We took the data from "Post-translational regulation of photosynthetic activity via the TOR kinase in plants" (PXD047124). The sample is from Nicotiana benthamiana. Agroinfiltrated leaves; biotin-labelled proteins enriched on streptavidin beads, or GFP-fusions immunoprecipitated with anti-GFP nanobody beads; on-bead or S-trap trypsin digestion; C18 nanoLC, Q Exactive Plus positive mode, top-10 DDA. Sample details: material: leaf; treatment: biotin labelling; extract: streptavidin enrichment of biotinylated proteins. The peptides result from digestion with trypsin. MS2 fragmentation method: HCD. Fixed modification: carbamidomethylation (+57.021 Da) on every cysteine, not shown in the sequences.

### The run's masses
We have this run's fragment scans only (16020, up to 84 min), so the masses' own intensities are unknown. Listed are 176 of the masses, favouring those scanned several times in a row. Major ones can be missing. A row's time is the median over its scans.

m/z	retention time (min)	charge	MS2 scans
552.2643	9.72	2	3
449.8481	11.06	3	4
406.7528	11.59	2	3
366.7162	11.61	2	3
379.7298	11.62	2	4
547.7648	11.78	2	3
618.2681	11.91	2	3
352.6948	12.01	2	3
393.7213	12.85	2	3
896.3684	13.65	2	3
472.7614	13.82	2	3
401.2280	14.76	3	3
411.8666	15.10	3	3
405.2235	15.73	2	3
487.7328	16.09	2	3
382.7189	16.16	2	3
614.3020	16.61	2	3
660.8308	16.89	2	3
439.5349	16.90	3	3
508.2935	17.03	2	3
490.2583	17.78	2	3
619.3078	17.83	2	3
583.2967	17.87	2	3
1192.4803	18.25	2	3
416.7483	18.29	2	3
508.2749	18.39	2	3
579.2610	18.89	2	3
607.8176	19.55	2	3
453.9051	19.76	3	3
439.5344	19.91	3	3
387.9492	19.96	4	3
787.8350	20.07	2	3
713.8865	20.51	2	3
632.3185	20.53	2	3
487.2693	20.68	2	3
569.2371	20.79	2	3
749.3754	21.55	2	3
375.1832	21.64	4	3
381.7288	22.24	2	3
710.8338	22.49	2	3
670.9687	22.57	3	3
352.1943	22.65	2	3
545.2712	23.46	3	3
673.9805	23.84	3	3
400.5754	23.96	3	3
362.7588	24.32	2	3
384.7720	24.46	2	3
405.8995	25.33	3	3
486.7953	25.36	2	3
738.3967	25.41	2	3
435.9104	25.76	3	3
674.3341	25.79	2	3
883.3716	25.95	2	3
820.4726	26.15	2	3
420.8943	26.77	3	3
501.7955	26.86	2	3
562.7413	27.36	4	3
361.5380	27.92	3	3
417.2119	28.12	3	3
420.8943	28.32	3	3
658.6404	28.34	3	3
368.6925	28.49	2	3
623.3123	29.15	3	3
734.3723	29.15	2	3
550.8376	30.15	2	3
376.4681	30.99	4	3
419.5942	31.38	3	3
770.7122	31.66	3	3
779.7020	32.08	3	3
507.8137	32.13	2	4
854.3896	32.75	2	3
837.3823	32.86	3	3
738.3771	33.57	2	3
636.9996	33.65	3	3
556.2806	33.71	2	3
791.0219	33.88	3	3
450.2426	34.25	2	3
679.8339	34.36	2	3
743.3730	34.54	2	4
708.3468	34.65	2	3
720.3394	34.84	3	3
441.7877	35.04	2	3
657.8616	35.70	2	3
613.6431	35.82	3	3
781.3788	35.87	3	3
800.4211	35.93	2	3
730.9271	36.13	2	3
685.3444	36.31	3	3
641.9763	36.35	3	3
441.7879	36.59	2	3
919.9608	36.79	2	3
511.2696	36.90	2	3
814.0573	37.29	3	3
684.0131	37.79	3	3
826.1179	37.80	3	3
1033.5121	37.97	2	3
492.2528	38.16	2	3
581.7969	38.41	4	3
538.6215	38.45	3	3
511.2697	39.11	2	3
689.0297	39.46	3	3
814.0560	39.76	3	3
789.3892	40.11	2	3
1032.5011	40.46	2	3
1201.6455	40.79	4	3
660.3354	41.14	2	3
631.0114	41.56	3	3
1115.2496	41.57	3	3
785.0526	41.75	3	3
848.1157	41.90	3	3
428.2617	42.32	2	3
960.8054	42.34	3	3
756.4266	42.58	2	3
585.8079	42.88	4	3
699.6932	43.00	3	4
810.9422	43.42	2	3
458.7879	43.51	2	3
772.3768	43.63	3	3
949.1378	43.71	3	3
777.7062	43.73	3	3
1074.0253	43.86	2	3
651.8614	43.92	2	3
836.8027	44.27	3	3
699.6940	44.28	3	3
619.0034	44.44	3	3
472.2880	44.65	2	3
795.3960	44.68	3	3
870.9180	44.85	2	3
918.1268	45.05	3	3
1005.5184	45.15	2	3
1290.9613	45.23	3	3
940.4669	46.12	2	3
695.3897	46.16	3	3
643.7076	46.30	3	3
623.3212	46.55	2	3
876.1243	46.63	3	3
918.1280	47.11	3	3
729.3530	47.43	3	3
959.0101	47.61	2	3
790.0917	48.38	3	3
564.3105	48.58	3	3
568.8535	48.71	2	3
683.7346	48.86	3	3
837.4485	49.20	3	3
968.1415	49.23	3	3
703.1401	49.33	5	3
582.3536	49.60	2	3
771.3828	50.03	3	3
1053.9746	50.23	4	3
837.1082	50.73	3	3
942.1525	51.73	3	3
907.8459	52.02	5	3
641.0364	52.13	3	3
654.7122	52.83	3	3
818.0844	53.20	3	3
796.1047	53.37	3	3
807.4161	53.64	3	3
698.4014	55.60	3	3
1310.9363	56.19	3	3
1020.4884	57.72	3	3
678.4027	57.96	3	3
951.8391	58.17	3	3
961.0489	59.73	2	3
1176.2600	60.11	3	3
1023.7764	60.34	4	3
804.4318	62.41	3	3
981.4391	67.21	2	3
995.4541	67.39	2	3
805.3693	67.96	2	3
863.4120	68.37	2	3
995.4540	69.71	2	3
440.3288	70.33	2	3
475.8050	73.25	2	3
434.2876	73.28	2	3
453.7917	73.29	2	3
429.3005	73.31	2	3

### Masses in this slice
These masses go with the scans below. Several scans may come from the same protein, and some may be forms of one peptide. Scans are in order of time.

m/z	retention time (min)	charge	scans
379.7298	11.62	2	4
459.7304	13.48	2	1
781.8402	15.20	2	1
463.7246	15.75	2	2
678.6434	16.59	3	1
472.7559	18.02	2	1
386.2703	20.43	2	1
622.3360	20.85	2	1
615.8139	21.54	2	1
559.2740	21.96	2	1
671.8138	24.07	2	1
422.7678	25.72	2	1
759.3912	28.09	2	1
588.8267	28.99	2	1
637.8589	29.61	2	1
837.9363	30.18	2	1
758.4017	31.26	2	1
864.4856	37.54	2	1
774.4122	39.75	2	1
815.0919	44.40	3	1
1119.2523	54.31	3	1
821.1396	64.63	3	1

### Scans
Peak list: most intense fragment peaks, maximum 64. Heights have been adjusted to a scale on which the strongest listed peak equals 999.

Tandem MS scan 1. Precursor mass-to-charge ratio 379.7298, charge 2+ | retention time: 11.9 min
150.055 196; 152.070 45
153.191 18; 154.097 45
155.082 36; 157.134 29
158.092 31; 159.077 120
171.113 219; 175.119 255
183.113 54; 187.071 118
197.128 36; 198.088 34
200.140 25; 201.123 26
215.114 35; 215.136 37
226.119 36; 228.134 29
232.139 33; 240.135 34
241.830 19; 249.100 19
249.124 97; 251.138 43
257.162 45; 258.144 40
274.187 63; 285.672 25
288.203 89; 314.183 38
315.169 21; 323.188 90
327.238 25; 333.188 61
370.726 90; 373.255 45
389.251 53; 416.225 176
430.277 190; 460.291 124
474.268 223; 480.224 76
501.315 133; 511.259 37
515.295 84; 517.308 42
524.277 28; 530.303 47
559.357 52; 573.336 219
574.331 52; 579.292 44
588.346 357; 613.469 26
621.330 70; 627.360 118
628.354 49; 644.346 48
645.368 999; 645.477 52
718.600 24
Peaks accounted for: 175.119 -> y1 | 274.187 -> y2 | 373.255 -> y3 | 430.277 -> y4 | 501.315 -> y5 | 588.346 -> y6 | 645.368 -> y7 | 323.188 -> y7^2 | 171.113 -> b2 | 258.144 -> b3 | 158.092 -> y1-NH3 | 257.162 -> y2-NH3 | 285.672 -> y6-H2O^2 | 627.360 -> y7-H2O | 314.183 -> y7-H2O^2 | 240.135 -> b3-H2O | 370.726 -> precursor-H2O^2 | 159.077 -> int(SA) | 228.134 -> int(AGV) | 315.169 -> int(SAGV)
Candidate: IGSAGVVR
Match probability: 0.99
Protein: 40S ribosomal protein S5 (LOC107802477, A0A1S4AYA1, Nicotiana tabacum)

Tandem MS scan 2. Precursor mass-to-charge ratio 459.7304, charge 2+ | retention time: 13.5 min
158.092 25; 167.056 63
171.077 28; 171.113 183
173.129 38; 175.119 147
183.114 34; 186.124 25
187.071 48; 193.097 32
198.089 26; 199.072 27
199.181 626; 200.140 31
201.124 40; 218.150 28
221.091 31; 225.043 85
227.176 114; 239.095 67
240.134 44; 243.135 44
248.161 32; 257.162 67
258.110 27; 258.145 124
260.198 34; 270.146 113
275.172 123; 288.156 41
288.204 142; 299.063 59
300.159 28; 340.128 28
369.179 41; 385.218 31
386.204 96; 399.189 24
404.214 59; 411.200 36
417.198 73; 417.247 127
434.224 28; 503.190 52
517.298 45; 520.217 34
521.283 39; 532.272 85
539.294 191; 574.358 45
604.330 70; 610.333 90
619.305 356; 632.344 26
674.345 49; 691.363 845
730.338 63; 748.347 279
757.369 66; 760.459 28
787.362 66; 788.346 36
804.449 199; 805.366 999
Peaks accounted for: 175.119 -> y1 | 288.204 -> y2 | 417.247 -> y3 | 532.272 -> y4 | 619.305 -> y5 | 748.347 -> y6 | 805.366 -> y7 | 171.113 -> b2 | 300.159 -> b3 | 158.092 -> y1-NH3 | 730.338 -> y6-H2O | 787.362 -> y7-H2O | 788.346 -> y7-NH3 | 369.179 -> b4-H2O
Candidate: LGESDELR
Match probability: 0.99
Protein: cyclin-dependent kinase (LOC104248916, A0A1U7YKC6, Nicotiana sylvestris)
Probable co-eluting peptide: YGGGANVM(+15.99)APGHTK [z=3] - 221.091 -> b2 | 248.161 -> y2 | 385.218 -> y3 | 520.217 -> b6 | 539.294 -> y5 | 610.333 -> y6 | 757.369 -> y7

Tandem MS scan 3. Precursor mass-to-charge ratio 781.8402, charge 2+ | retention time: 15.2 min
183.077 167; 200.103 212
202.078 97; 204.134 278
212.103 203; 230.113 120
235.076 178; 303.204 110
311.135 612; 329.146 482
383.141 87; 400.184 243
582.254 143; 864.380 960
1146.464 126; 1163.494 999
Peaks accounted for: 864.380 -> y7 | 1163.494 -> y10 | 582.254 -> y10^2 | 329.146 -> b3 | 400.184 -> b4 | 1146.464 -> y10-NH3 | 183.077 -> b2-H2O | 311.135 -> b3-H2O | 200.103 -> int(QA) | 212.103 -> int(PN) | 230.113 -> int(TQ)
Candidate: (+42.01)-GTQAPSDPNYNNDK
Match probability: 0.60
Other candidates: none of these, probability 0.40
Protein: Lysine histidine transporter 1-like (LOC104248395, A0A1U7YW21, Nicotiana sylvestris), if the peptide is right

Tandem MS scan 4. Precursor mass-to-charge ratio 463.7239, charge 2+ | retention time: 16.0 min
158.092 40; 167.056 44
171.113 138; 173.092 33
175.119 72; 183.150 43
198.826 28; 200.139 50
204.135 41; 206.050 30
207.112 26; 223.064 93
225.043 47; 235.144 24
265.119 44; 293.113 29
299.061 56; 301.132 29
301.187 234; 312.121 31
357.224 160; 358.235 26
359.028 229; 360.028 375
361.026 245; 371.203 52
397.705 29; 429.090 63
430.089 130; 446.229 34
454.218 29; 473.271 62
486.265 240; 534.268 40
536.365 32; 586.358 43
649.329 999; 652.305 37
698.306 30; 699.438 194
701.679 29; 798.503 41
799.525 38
Peaks accounted for: nothing assigned
Candidate: no peptide assigned
Some peaks fit a peptide that may have been co-isolated: KVLITAPGK [z=2] - 204.135 -> y2 | 301.187 -> y3 | 473.271 -> y5 | 586.358 -> y6 | 699.438 -> y7 | 798.503 -> y8

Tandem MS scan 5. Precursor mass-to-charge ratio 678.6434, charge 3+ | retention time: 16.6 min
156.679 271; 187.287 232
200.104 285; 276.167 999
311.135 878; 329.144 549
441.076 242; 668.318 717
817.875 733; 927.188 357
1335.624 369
Peaks accounted for: 276.167 -> y2 | 1335.624 -> y11 | 668.318 -> y11^2 | 817.875 -> y14^2 | 329.144 -> b3 | 311.135 -> b3-H2O | 200.104 -> int(QA)
Candidate: (+42.01)-GTQAPSDPNYNNDKVDTR
Match probability: 0.60
Other candidates: none of these, probability 0.40
Protein: Lysine histidine transporter 1-like (LOC104248395, A0A1U7YW21, Nicotiana sylvestris), if the peptide is right

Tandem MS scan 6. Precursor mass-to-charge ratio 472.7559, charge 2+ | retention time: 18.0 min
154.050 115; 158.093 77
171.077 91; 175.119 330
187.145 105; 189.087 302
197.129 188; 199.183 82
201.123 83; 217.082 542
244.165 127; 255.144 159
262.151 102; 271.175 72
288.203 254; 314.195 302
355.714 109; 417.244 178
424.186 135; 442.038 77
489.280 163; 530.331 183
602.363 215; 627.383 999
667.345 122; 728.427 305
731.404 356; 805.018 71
Peaks accounted for: 175.119 -> y1 | 288.203 -> y2 | 417.244 -> y3 | 530.331 -> y4 | 627.383 -> y5 | 314.195 -> y5^2 | 728.427 -> y6 | 217.082 -> b2 | 158.093 -> y1-NH3 | 271.175 -> y2-NH3 | 355.714 -> y6-H2O^2 | 189.087 -> a2
Candidate: SETPIELR
Match probability: 0.99
Protein: 3-hydroxyacyl-[acyl-carrier-protein] dehydratase (LOC104211388, A0A1U7VA73, Nicotiana sylvestris)

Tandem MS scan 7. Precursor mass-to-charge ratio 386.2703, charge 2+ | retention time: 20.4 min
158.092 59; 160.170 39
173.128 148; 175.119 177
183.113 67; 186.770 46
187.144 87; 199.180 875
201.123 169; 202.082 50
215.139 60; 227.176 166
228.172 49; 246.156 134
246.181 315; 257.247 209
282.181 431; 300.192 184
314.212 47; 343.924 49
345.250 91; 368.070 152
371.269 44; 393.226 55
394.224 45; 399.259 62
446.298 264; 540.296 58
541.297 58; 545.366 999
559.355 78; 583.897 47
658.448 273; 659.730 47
Peaks accounted for: 246.181 -> y2 | 345.250 -> y3 | 446.298 -> y4 | 545.366 -> y5 | 658.448 -> y6 | 227.176 -> b2 | 228.172 -> y2-H2O | 215.139 -> y4-NH3^2 | 199.180 -> a2 | 173.128 -> int(VT-CO) | 183.113 -> int(VT-H2O) | 201.123 -> int(VT) | 282.181 -> int(VTV-H2O) | 300.192 -> int(VTV) | 399.259 -> int(VTVV)
Candidate: LIVTVVK
Match probability: 0.90
Protein: Synaptotagmin-4 isoform X1 (LOC104226210, A0A1U7WCP8, Nicotiana sylvestris)

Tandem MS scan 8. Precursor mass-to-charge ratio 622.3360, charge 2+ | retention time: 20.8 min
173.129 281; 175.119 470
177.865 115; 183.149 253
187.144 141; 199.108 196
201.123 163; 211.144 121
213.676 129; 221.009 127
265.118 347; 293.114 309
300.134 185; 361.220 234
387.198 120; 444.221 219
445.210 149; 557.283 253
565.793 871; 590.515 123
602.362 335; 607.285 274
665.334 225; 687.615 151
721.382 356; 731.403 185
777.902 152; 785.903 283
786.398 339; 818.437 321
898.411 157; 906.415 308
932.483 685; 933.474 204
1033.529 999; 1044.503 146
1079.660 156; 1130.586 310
Peaks accounted for: 175.119 -> y1 | 602.362 -> y5 | 731.403 -> y6 | 818.437 -> y7 | 932.483 -> y8 | 1033.529 -> y9 | 1130.586 -> y10 | 565.793 -> y10^2 | 211.144 -> b2 | 557.283 -> y10-NH3^2 | 183.149 -> a2 | 199.108 -> int(PT)
Candidate: LPTNSESNILR
Match probability: 0.99
Protein: Conserved oligomeric Golgi complex subunit 1 (LOC107813391, A0A1S4BZ15, Nicotiana tabacum)

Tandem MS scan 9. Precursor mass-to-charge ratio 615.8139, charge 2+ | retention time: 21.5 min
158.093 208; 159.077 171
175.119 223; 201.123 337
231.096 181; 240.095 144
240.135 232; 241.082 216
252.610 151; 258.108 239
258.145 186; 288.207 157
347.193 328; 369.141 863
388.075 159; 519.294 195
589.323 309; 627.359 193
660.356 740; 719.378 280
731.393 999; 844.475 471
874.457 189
Peaks accounted for: 347.193 -> y3 | 589.323 -> y5 | 660.356 -> y6 | 731.393 -> y7 | 844.475 -> y8 | 258.145 -> y2-H2O | 241.082 -> b2-H2O | 369.141 -> b3-H2O | 231.096 -> a2 | 258.108 -> int(EQ)
Candidate: EEQLAALEAEK
Match probability: 0.95
Protein: Synaptotagmin-4 isoform X1 (LOC104226210, A0A1U7WCP8, Nicotiana sylvestris)

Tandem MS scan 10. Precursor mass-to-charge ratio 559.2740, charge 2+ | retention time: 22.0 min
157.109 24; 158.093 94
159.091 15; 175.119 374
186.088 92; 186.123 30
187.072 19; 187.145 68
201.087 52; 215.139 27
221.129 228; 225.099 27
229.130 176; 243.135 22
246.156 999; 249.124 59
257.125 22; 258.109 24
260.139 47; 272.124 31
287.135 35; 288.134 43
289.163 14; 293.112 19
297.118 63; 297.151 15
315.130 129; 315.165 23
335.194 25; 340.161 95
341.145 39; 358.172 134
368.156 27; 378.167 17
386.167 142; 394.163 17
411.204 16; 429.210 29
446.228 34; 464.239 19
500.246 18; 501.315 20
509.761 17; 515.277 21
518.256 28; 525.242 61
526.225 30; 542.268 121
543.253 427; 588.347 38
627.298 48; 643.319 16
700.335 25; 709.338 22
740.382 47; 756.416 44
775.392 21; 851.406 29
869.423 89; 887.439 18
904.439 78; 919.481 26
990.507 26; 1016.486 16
Peaks accounted for: 335.194 -> y3 | 464.239 -> y4 | 627.298 -> y5 | 740.382 -> y6 | 869.423 -> y7 | 1016.486 -> y8 | 249.124 -> b2 | 378.167 -> b3 | 446.228 -> y4-H2O | 851.406 -> y7-H2O | 221.129 -> a2
Candidate: TFEIYETSK
Match probability: 0.90
Protein: Coiled-coil domain-containing protein 18 isoform X1 (LOC107782684, A0A1S3Z4F9, Nicotiana tabacum)

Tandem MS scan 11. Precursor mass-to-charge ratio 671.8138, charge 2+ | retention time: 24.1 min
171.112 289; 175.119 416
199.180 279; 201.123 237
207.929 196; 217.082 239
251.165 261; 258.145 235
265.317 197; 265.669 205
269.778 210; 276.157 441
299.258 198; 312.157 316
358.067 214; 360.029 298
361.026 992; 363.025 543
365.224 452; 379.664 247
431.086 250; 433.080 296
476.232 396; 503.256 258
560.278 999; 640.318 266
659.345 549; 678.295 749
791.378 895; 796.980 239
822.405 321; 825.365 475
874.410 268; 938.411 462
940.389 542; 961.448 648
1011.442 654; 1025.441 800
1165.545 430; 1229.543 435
Peaks accounted for: 276.157 -> y2 | 476.232 -> y4 | 678.295 -> y6 | 791.378 -> y7 | 1025.441 -> y9 | 1229.543 -> y11 | 171.112 -> b2 | 938.411 -> b9 | 258.145 -> y2-H2O | 874.410 -> y8-CH4SO | 961.448 -> y9-CH4SO
Candidate: IGFSM(+15.99)ISDAEEK
Match probability: 0.99
Protein: Cysteine synthase (LOC104219371, A0A1U7W303, Nicotiana sylvestris)

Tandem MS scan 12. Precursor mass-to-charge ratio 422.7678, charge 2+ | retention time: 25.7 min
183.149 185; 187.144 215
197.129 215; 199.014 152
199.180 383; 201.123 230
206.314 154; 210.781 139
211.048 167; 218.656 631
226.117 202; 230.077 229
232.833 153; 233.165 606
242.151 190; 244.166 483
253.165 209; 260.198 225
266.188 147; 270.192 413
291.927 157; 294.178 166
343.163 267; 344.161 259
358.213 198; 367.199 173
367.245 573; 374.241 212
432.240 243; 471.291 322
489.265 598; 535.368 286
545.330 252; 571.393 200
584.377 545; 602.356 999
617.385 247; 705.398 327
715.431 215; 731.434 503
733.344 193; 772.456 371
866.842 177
Peaks accounted for: 244.166 -> y2 | 358.213 -> y3 | 471.291 -> y4 | 584.377 -> y5 | 731.434 -> y6 | 374.241 -> b3 | 233.165 -> a2
Candidate: IFIINPK
Match probability: 0.85
Other candidates: none of these, probability 0.15
Protein: phosphatidate phosphatase (LOC104249152, A0A1U7YPB9, Nicotiana sylvestris)

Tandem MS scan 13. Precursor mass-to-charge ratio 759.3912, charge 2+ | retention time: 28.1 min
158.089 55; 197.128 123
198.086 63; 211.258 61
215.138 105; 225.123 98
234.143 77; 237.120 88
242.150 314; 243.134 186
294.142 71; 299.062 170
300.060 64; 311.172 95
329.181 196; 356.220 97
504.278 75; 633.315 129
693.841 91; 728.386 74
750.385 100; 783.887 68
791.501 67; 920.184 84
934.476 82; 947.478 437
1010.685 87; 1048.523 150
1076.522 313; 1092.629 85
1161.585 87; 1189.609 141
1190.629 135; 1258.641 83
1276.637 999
Peaks accounted for: 504.278 -> y4 | 633.315 -> y5 | 947.478 -> y8 | 1076.522 -> y9 | 1189.609 -> y10 | 1276.637 -> y11 | 242.150 -> b2 | 329.181 -> b3 | 728.386 -> y6-H2O | 693.841 -> y12-H2O^2 | 225.123 -> b2-NH3 | 311.172 -> b3-H2O | 750.385 -> precursor-H2O^2 | 215.138 -> int(LE-CO) | 243.134 -> int(LE)
Candidate: IQSLESNIEETVR
Match probability: 0.99
Protein: Coiled-coil domain-containing protein 18 isoform X1 (LOC107782684, A0A1S3Z4F9, Nicotiana tabacum)

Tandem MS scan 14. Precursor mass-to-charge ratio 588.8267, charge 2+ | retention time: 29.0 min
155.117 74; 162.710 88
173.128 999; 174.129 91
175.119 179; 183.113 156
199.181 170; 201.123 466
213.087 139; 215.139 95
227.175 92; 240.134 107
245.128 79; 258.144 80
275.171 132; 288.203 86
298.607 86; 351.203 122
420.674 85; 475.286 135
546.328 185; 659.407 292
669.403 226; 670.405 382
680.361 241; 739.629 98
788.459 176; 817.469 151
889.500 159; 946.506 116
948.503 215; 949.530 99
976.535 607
Peaks accounted for: 275.171 -> y2 | 475.286 -> y4 | 546.328 -> y5 | 659.407 -> y6 | 788.459 -> y7 | 889.500 -> y8 | 976.535 -> y9 | 201.123 -> b2 | 258.144 -> y2-NH3 | 183.113 -> b2-H2O | 173.128 -> a2 | 174.129 -> a2 13C
Candidate: SLSTELASLQK
Match probability: 0.99
Protein: Coiled-coil domain-containing protein 18 isoform X1 (LOC107782684, A0A1S3Z4F9, Nicotiana tabacum)

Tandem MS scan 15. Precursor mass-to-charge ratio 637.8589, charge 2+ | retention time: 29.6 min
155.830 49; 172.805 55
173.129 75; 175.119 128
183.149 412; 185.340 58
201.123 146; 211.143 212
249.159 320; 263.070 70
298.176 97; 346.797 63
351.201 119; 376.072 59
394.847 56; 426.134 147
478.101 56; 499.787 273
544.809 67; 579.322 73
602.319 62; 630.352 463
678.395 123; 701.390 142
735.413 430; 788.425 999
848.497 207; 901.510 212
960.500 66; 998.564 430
Peaks accounted for: 175.119 -> y1 | 630.352 -> y6 | 701.390 -> y7 | 351.201 -> y7^2 | 788.425 -> y8 | 901.510 -> y9 | 998.564 -> y10 | 499.787 -> y10^2 | 249.159 -> a2 | 173.129 -> int(IS-CO) | 183.149 -> int(LP-CO) | 201.123 -> int(IS) | 211.143 -> int(LP) | 298.176 -> int(PIS)
Candidate: YLPISAPALSSR
Match probability: 0.99
Protein: Conserved oligomeric Golgi complex subunit 1 (LOC107813391, A0A1S4BZ15, Nicotiana tabacum)

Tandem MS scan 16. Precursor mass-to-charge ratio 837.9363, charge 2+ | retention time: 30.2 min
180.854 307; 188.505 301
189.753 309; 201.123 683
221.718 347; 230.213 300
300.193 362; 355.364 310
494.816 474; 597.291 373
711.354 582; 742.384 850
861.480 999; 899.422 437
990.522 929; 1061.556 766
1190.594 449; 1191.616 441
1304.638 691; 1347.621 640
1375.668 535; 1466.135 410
Peaks accounted for: 861.480 -> y9 | 990.522 -> y10 | 1061.556 -> y11 | 1190.594 -> y12 | 1304.638 -> y13 | 1375.668 -> y14 | 201.123 -> b2 | 300.193 -> b3 | 597.291 -> b6-NH3
Candidate: SLVANEAESAGSSALLR
Match probability: 0.90
Protein: Ras-related protein RGP1-like (LOC104245618, A0A1U7YC66, Nicotiana sylvestris)

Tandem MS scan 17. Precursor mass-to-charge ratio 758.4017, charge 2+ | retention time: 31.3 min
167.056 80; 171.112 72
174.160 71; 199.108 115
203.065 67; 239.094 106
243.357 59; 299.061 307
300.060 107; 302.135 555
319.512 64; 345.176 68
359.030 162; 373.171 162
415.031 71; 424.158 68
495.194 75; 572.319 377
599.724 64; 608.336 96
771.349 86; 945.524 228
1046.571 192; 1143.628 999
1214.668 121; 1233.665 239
Peaks accounted for: 945.524 -> y8 | 1046.571 -> y9 | 1143.628 -> y10 | 572.319 -> y10^2 | 1214.668 -> y11 | 203.065 -> b2 | 302.135 -> b3 | 373.171 -> b4 | 345.176 -> a4 | 171.112 -> int(VA) | 199.108 -> int(PT)
Candidate: SDVAPTSQELDLLK
Match probability: 0.90
Protein: Coiled-coil domain-containing protein 18 isoform X1 (LOC107782684, A0A1S3Z4F9, Nicotiana tabacum)

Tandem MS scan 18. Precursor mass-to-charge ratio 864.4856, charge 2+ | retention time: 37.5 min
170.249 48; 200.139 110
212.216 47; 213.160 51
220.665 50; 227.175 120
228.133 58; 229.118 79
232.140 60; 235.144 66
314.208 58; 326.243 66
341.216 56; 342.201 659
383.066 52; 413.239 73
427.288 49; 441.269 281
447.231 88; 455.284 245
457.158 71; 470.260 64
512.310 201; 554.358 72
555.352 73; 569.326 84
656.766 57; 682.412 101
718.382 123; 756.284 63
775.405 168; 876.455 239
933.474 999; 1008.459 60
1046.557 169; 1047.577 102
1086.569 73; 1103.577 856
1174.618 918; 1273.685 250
Peaks accounted for: 232.140 -> y2 | 447.231 -> y5 | 718.382 -> y8 | 775.405 -> y9 | 876.455 -> y10 | 933.474 -> y11 | 1046.557 -> y12 | 1103.577 -> y13 | 1174.618 -> y14 | 1273.685 -> y15 | 229.118 -> b2 | 342.201 -> b3 | 455.284 -> b4 | 554.358 -> b5 | 682.412 -> b7 | 314.208 -> a3 | 427.288 -> a4 | 213.160 -> int(LV) | 227.175 -> int(IL) | 228.133 -> int(VAG) | 326.243 -> int(ILV) | 341.216 -> int(LVAG) | 441.269 -> int(DILV)
Candidate: IDILVAGIGTGGTISGAGR
Match probability: 0.99
Protein: Cysteine synthase (LOC104219371, A0A1U7W303, Nicotiana sylvestris)

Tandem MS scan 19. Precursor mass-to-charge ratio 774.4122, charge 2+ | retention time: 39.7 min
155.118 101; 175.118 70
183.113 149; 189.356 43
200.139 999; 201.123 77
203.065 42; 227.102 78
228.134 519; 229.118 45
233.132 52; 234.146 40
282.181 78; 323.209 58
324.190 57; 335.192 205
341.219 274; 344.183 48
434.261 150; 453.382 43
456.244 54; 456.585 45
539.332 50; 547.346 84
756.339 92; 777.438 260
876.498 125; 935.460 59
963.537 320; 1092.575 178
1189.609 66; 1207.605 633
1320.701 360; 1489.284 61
Peaks accounted for: 234.146 -> y2 | 335.192 -> y3 | 434.261 -> y4 | 547.346 -> y5 | 777.438 -> y7 | 876.498 -> y8 | 963.537 -> y9 | 1092.575 -> y10 | 1207.605 -> y11 | 1320.701 -> y12 | 228.134 -> b2 | 341.219 -> b3 | 456.244 -> b4 | 1189.609 -> y11-H2O | 323.209 -> b3-H2O | 324.190 -> b3-NH3 | 200.139 -> a2 | 183.113 -> int(VT-H2O) | 201.123 -> int(VT) | 229.118 -> int(LD) | 344.183 -> int(TEI)
Candidate: NLLDESVTEIVTSK
Match probability: 0.99
Protein: Signal peptidase complex subunit 2 (LOC104239778, A0A1U7XPJ2, Nicotiana sylvestris)

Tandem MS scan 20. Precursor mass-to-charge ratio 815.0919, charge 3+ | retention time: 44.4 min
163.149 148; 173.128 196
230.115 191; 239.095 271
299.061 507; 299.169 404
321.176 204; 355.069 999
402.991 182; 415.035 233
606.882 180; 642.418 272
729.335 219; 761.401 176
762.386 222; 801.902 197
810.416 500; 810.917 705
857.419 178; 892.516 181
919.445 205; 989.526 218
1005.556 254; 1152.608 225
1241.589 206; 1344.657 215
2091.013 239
Peaks accounted for: 321.176 -> y3 | 1005.556 -> y10 | 810.416 -> y16^2 | 299.169 -> b3 | 801.902 -> y16-NH3^2 | 810.917 -> y16^2 13C
Candidate: NAILFTYPPEGSFNSTGLIVSSK with an M+1 precursor
Match probability: 0.60
Other candidates: none of these, probability 0.40
Protein: Signal peptidase complex subunit 2 (LOC104239778, A0A1U7XPJ2, Nicotiana sylvestris), if the peptide is right

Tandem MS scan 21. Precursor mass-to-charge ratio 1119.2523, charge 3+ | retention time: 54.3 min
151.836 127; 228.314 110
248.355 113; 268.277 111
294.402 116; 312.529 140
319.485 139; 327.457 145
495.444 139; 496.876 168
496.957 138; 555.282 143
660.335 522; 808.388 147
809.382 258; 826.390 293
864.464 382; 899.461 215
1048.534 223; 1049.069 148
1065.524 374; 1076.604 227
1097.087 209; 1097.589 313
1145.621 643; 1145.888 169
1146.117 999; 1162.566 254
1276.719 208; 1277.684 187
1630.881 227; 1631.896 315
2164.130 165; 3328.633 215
Peaks accounted for: nothing assigned
Candidate: no peptide assigned

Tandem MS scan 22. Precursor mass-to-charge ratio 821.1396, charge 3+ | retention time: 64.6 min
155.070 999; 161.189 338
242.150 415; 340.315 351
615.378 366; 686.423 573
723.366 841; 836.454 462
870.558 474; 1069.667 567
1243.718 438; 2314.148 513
Peaks accounted for: 615.378 -> y6 | 686.423 -> y7 | 870.558 -> y9 | 1243.718 -> y14 | 723.366 -> b7 | 836.454 -> b8 | 242.150 -> int(LQ)
Candidate: (-17.03)-QLALQEGLLVGISSGAAALAAIQVGK
Match probability: 0.60
Other candidates: none of these, probability 0.40
Protein: Cysteine synthase (LOC104219371, A0A1U7W303, Nicotiana sylvestris), if the peptide is right

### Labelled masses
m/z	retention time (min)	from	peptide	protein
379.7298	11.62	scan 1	IGSAGVVR	40S ribosomal protein S5 (A0A1S4AYA1)
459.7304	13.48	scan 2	LGESDELR	cyclin-dependent kinase (A0A1U7YKC6)
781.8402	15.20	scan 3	(+42.01)-GTQAPSDPNYNNDK (uncertain)	Lysine histidine transporter 1-like (A0A1U7YW21), if the peptide is right
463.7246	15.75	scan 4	unassigned	-
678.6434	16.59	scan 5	(+42.01)-GTQAPSDPNYNNDKVDTR (uncertain)	Lysine histidine transporter 1-like (A0A1U7YW21), if the peptide is right
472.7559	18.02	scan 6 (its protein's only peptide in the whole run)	SETPIELR	3-hydroxyacyl-[acyl-carrier-protein] dehydratase (A0A1U7VA73) (rests on one peptide)
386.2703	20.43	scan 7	LIVTVVK	Synaptotagmin-4 isoform X1 (A0A1U7WCP8)
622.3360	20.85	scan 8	LPTNSESNILR	Conserved oligomeric Golgi complex subunit 1 (A0A1S4BZ15)
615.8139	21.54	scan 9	EEQLAALEAEK	Synaptotagmin-4 isoform X1 (A0A1U7WCP8)
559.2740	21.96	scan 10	TFEIYETSK	Coiled-coil domain-containing protein 18 isoform X1 (A0A1S3Z4F9)
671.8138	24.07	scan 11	IGFSM(+15.99)ISDAEEK	Cysteine synthase (A0A1U7W303)
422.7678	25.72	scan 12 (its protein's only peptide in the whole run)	IFIINPK	phosphatidate phosphatase (A0A1U7YPB9) (rests on one peptide)
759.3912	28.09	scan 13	IQSLESNIEETVR	Coiled-coil domain-containing protein 18 isoform X1 (A0A1S3Z4F9)
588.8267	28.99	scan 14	SLSTELASLQK	Coiled-coil domain-containing protein 18 isoform X1 (A0A1S3Z4F9)
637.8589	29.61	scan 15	YLPISAPALSSR	Conserved oligomeric Golgi complex subunit 1 (A0A1S4BZ15)
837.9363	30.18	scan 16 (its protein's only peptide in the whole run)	SLVANEAESAGSSALLR	Ras-related protein RGP1-like (A0A1U7YC66) (rests on one peptide)
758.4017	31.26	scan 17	SDVAPTSQELDLLK	Coiled-coil domain-containing protein 18 isoform X1 (A0A1S3Z4F9)
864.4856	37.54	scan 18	IDILVAGIGTGGTISGAGR	Cysteine synthase (A0A1U7W303)
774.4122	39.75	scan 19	NLLDESVTEIVTSK	Signal peptidase complex subunit 2 (A0A1U7XPJ2)
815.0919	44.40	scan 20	NAILFTYPPEGSFNSTGLIVSSK with an M+1 precursor (uncertain)	Signal peptidase complex subunit 2 (A0A1U7XPJ2), if the peptide is right
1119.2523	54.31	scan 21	unassigned	-
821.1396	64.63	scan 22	(-17.03)-QLALQEGLLVGISSGAAALAAIQVGK (uncertain)	Cysteine synthase (A0A1U7W303), if the peptide is right

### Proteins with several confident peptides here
- Scans 7 and 9: 2 peptides of Synaptotagmin-4 isoform X1 (LOC104226210, A0A1U7WCP8, Nicotiana sylvestris). These scans cover residues 296-302 and 425-435 of its 548 residues.
- Scans 8 and 15: 2 peptides of Conserved oligomeric Golgi complex subunit 1 (LOC107813391, A0A1S4BZ15, Nicotiana tabacum). These scans cover residues 938-948 and 957-968 of its 1065 residues.
- Scans 10, 13, 14 and 17: 4 peptides of Coiled-coil domain-containing protein 18 isoform X1 (LOC107782684, A0A1S3Z4F9, Nicotiana tabacum). These scans cover residues 39-52, 55-67, 92-102 and 293-301 of its 446 residues.
- Scans 11 and 18: 2 peptides of Cysteine synthase (LOC104219371, A0A1U7W303, Nicotiana sylvestris). These scans cover residues 114-125 and 238-256 of its 387 residues. Scan 22 may belong here too.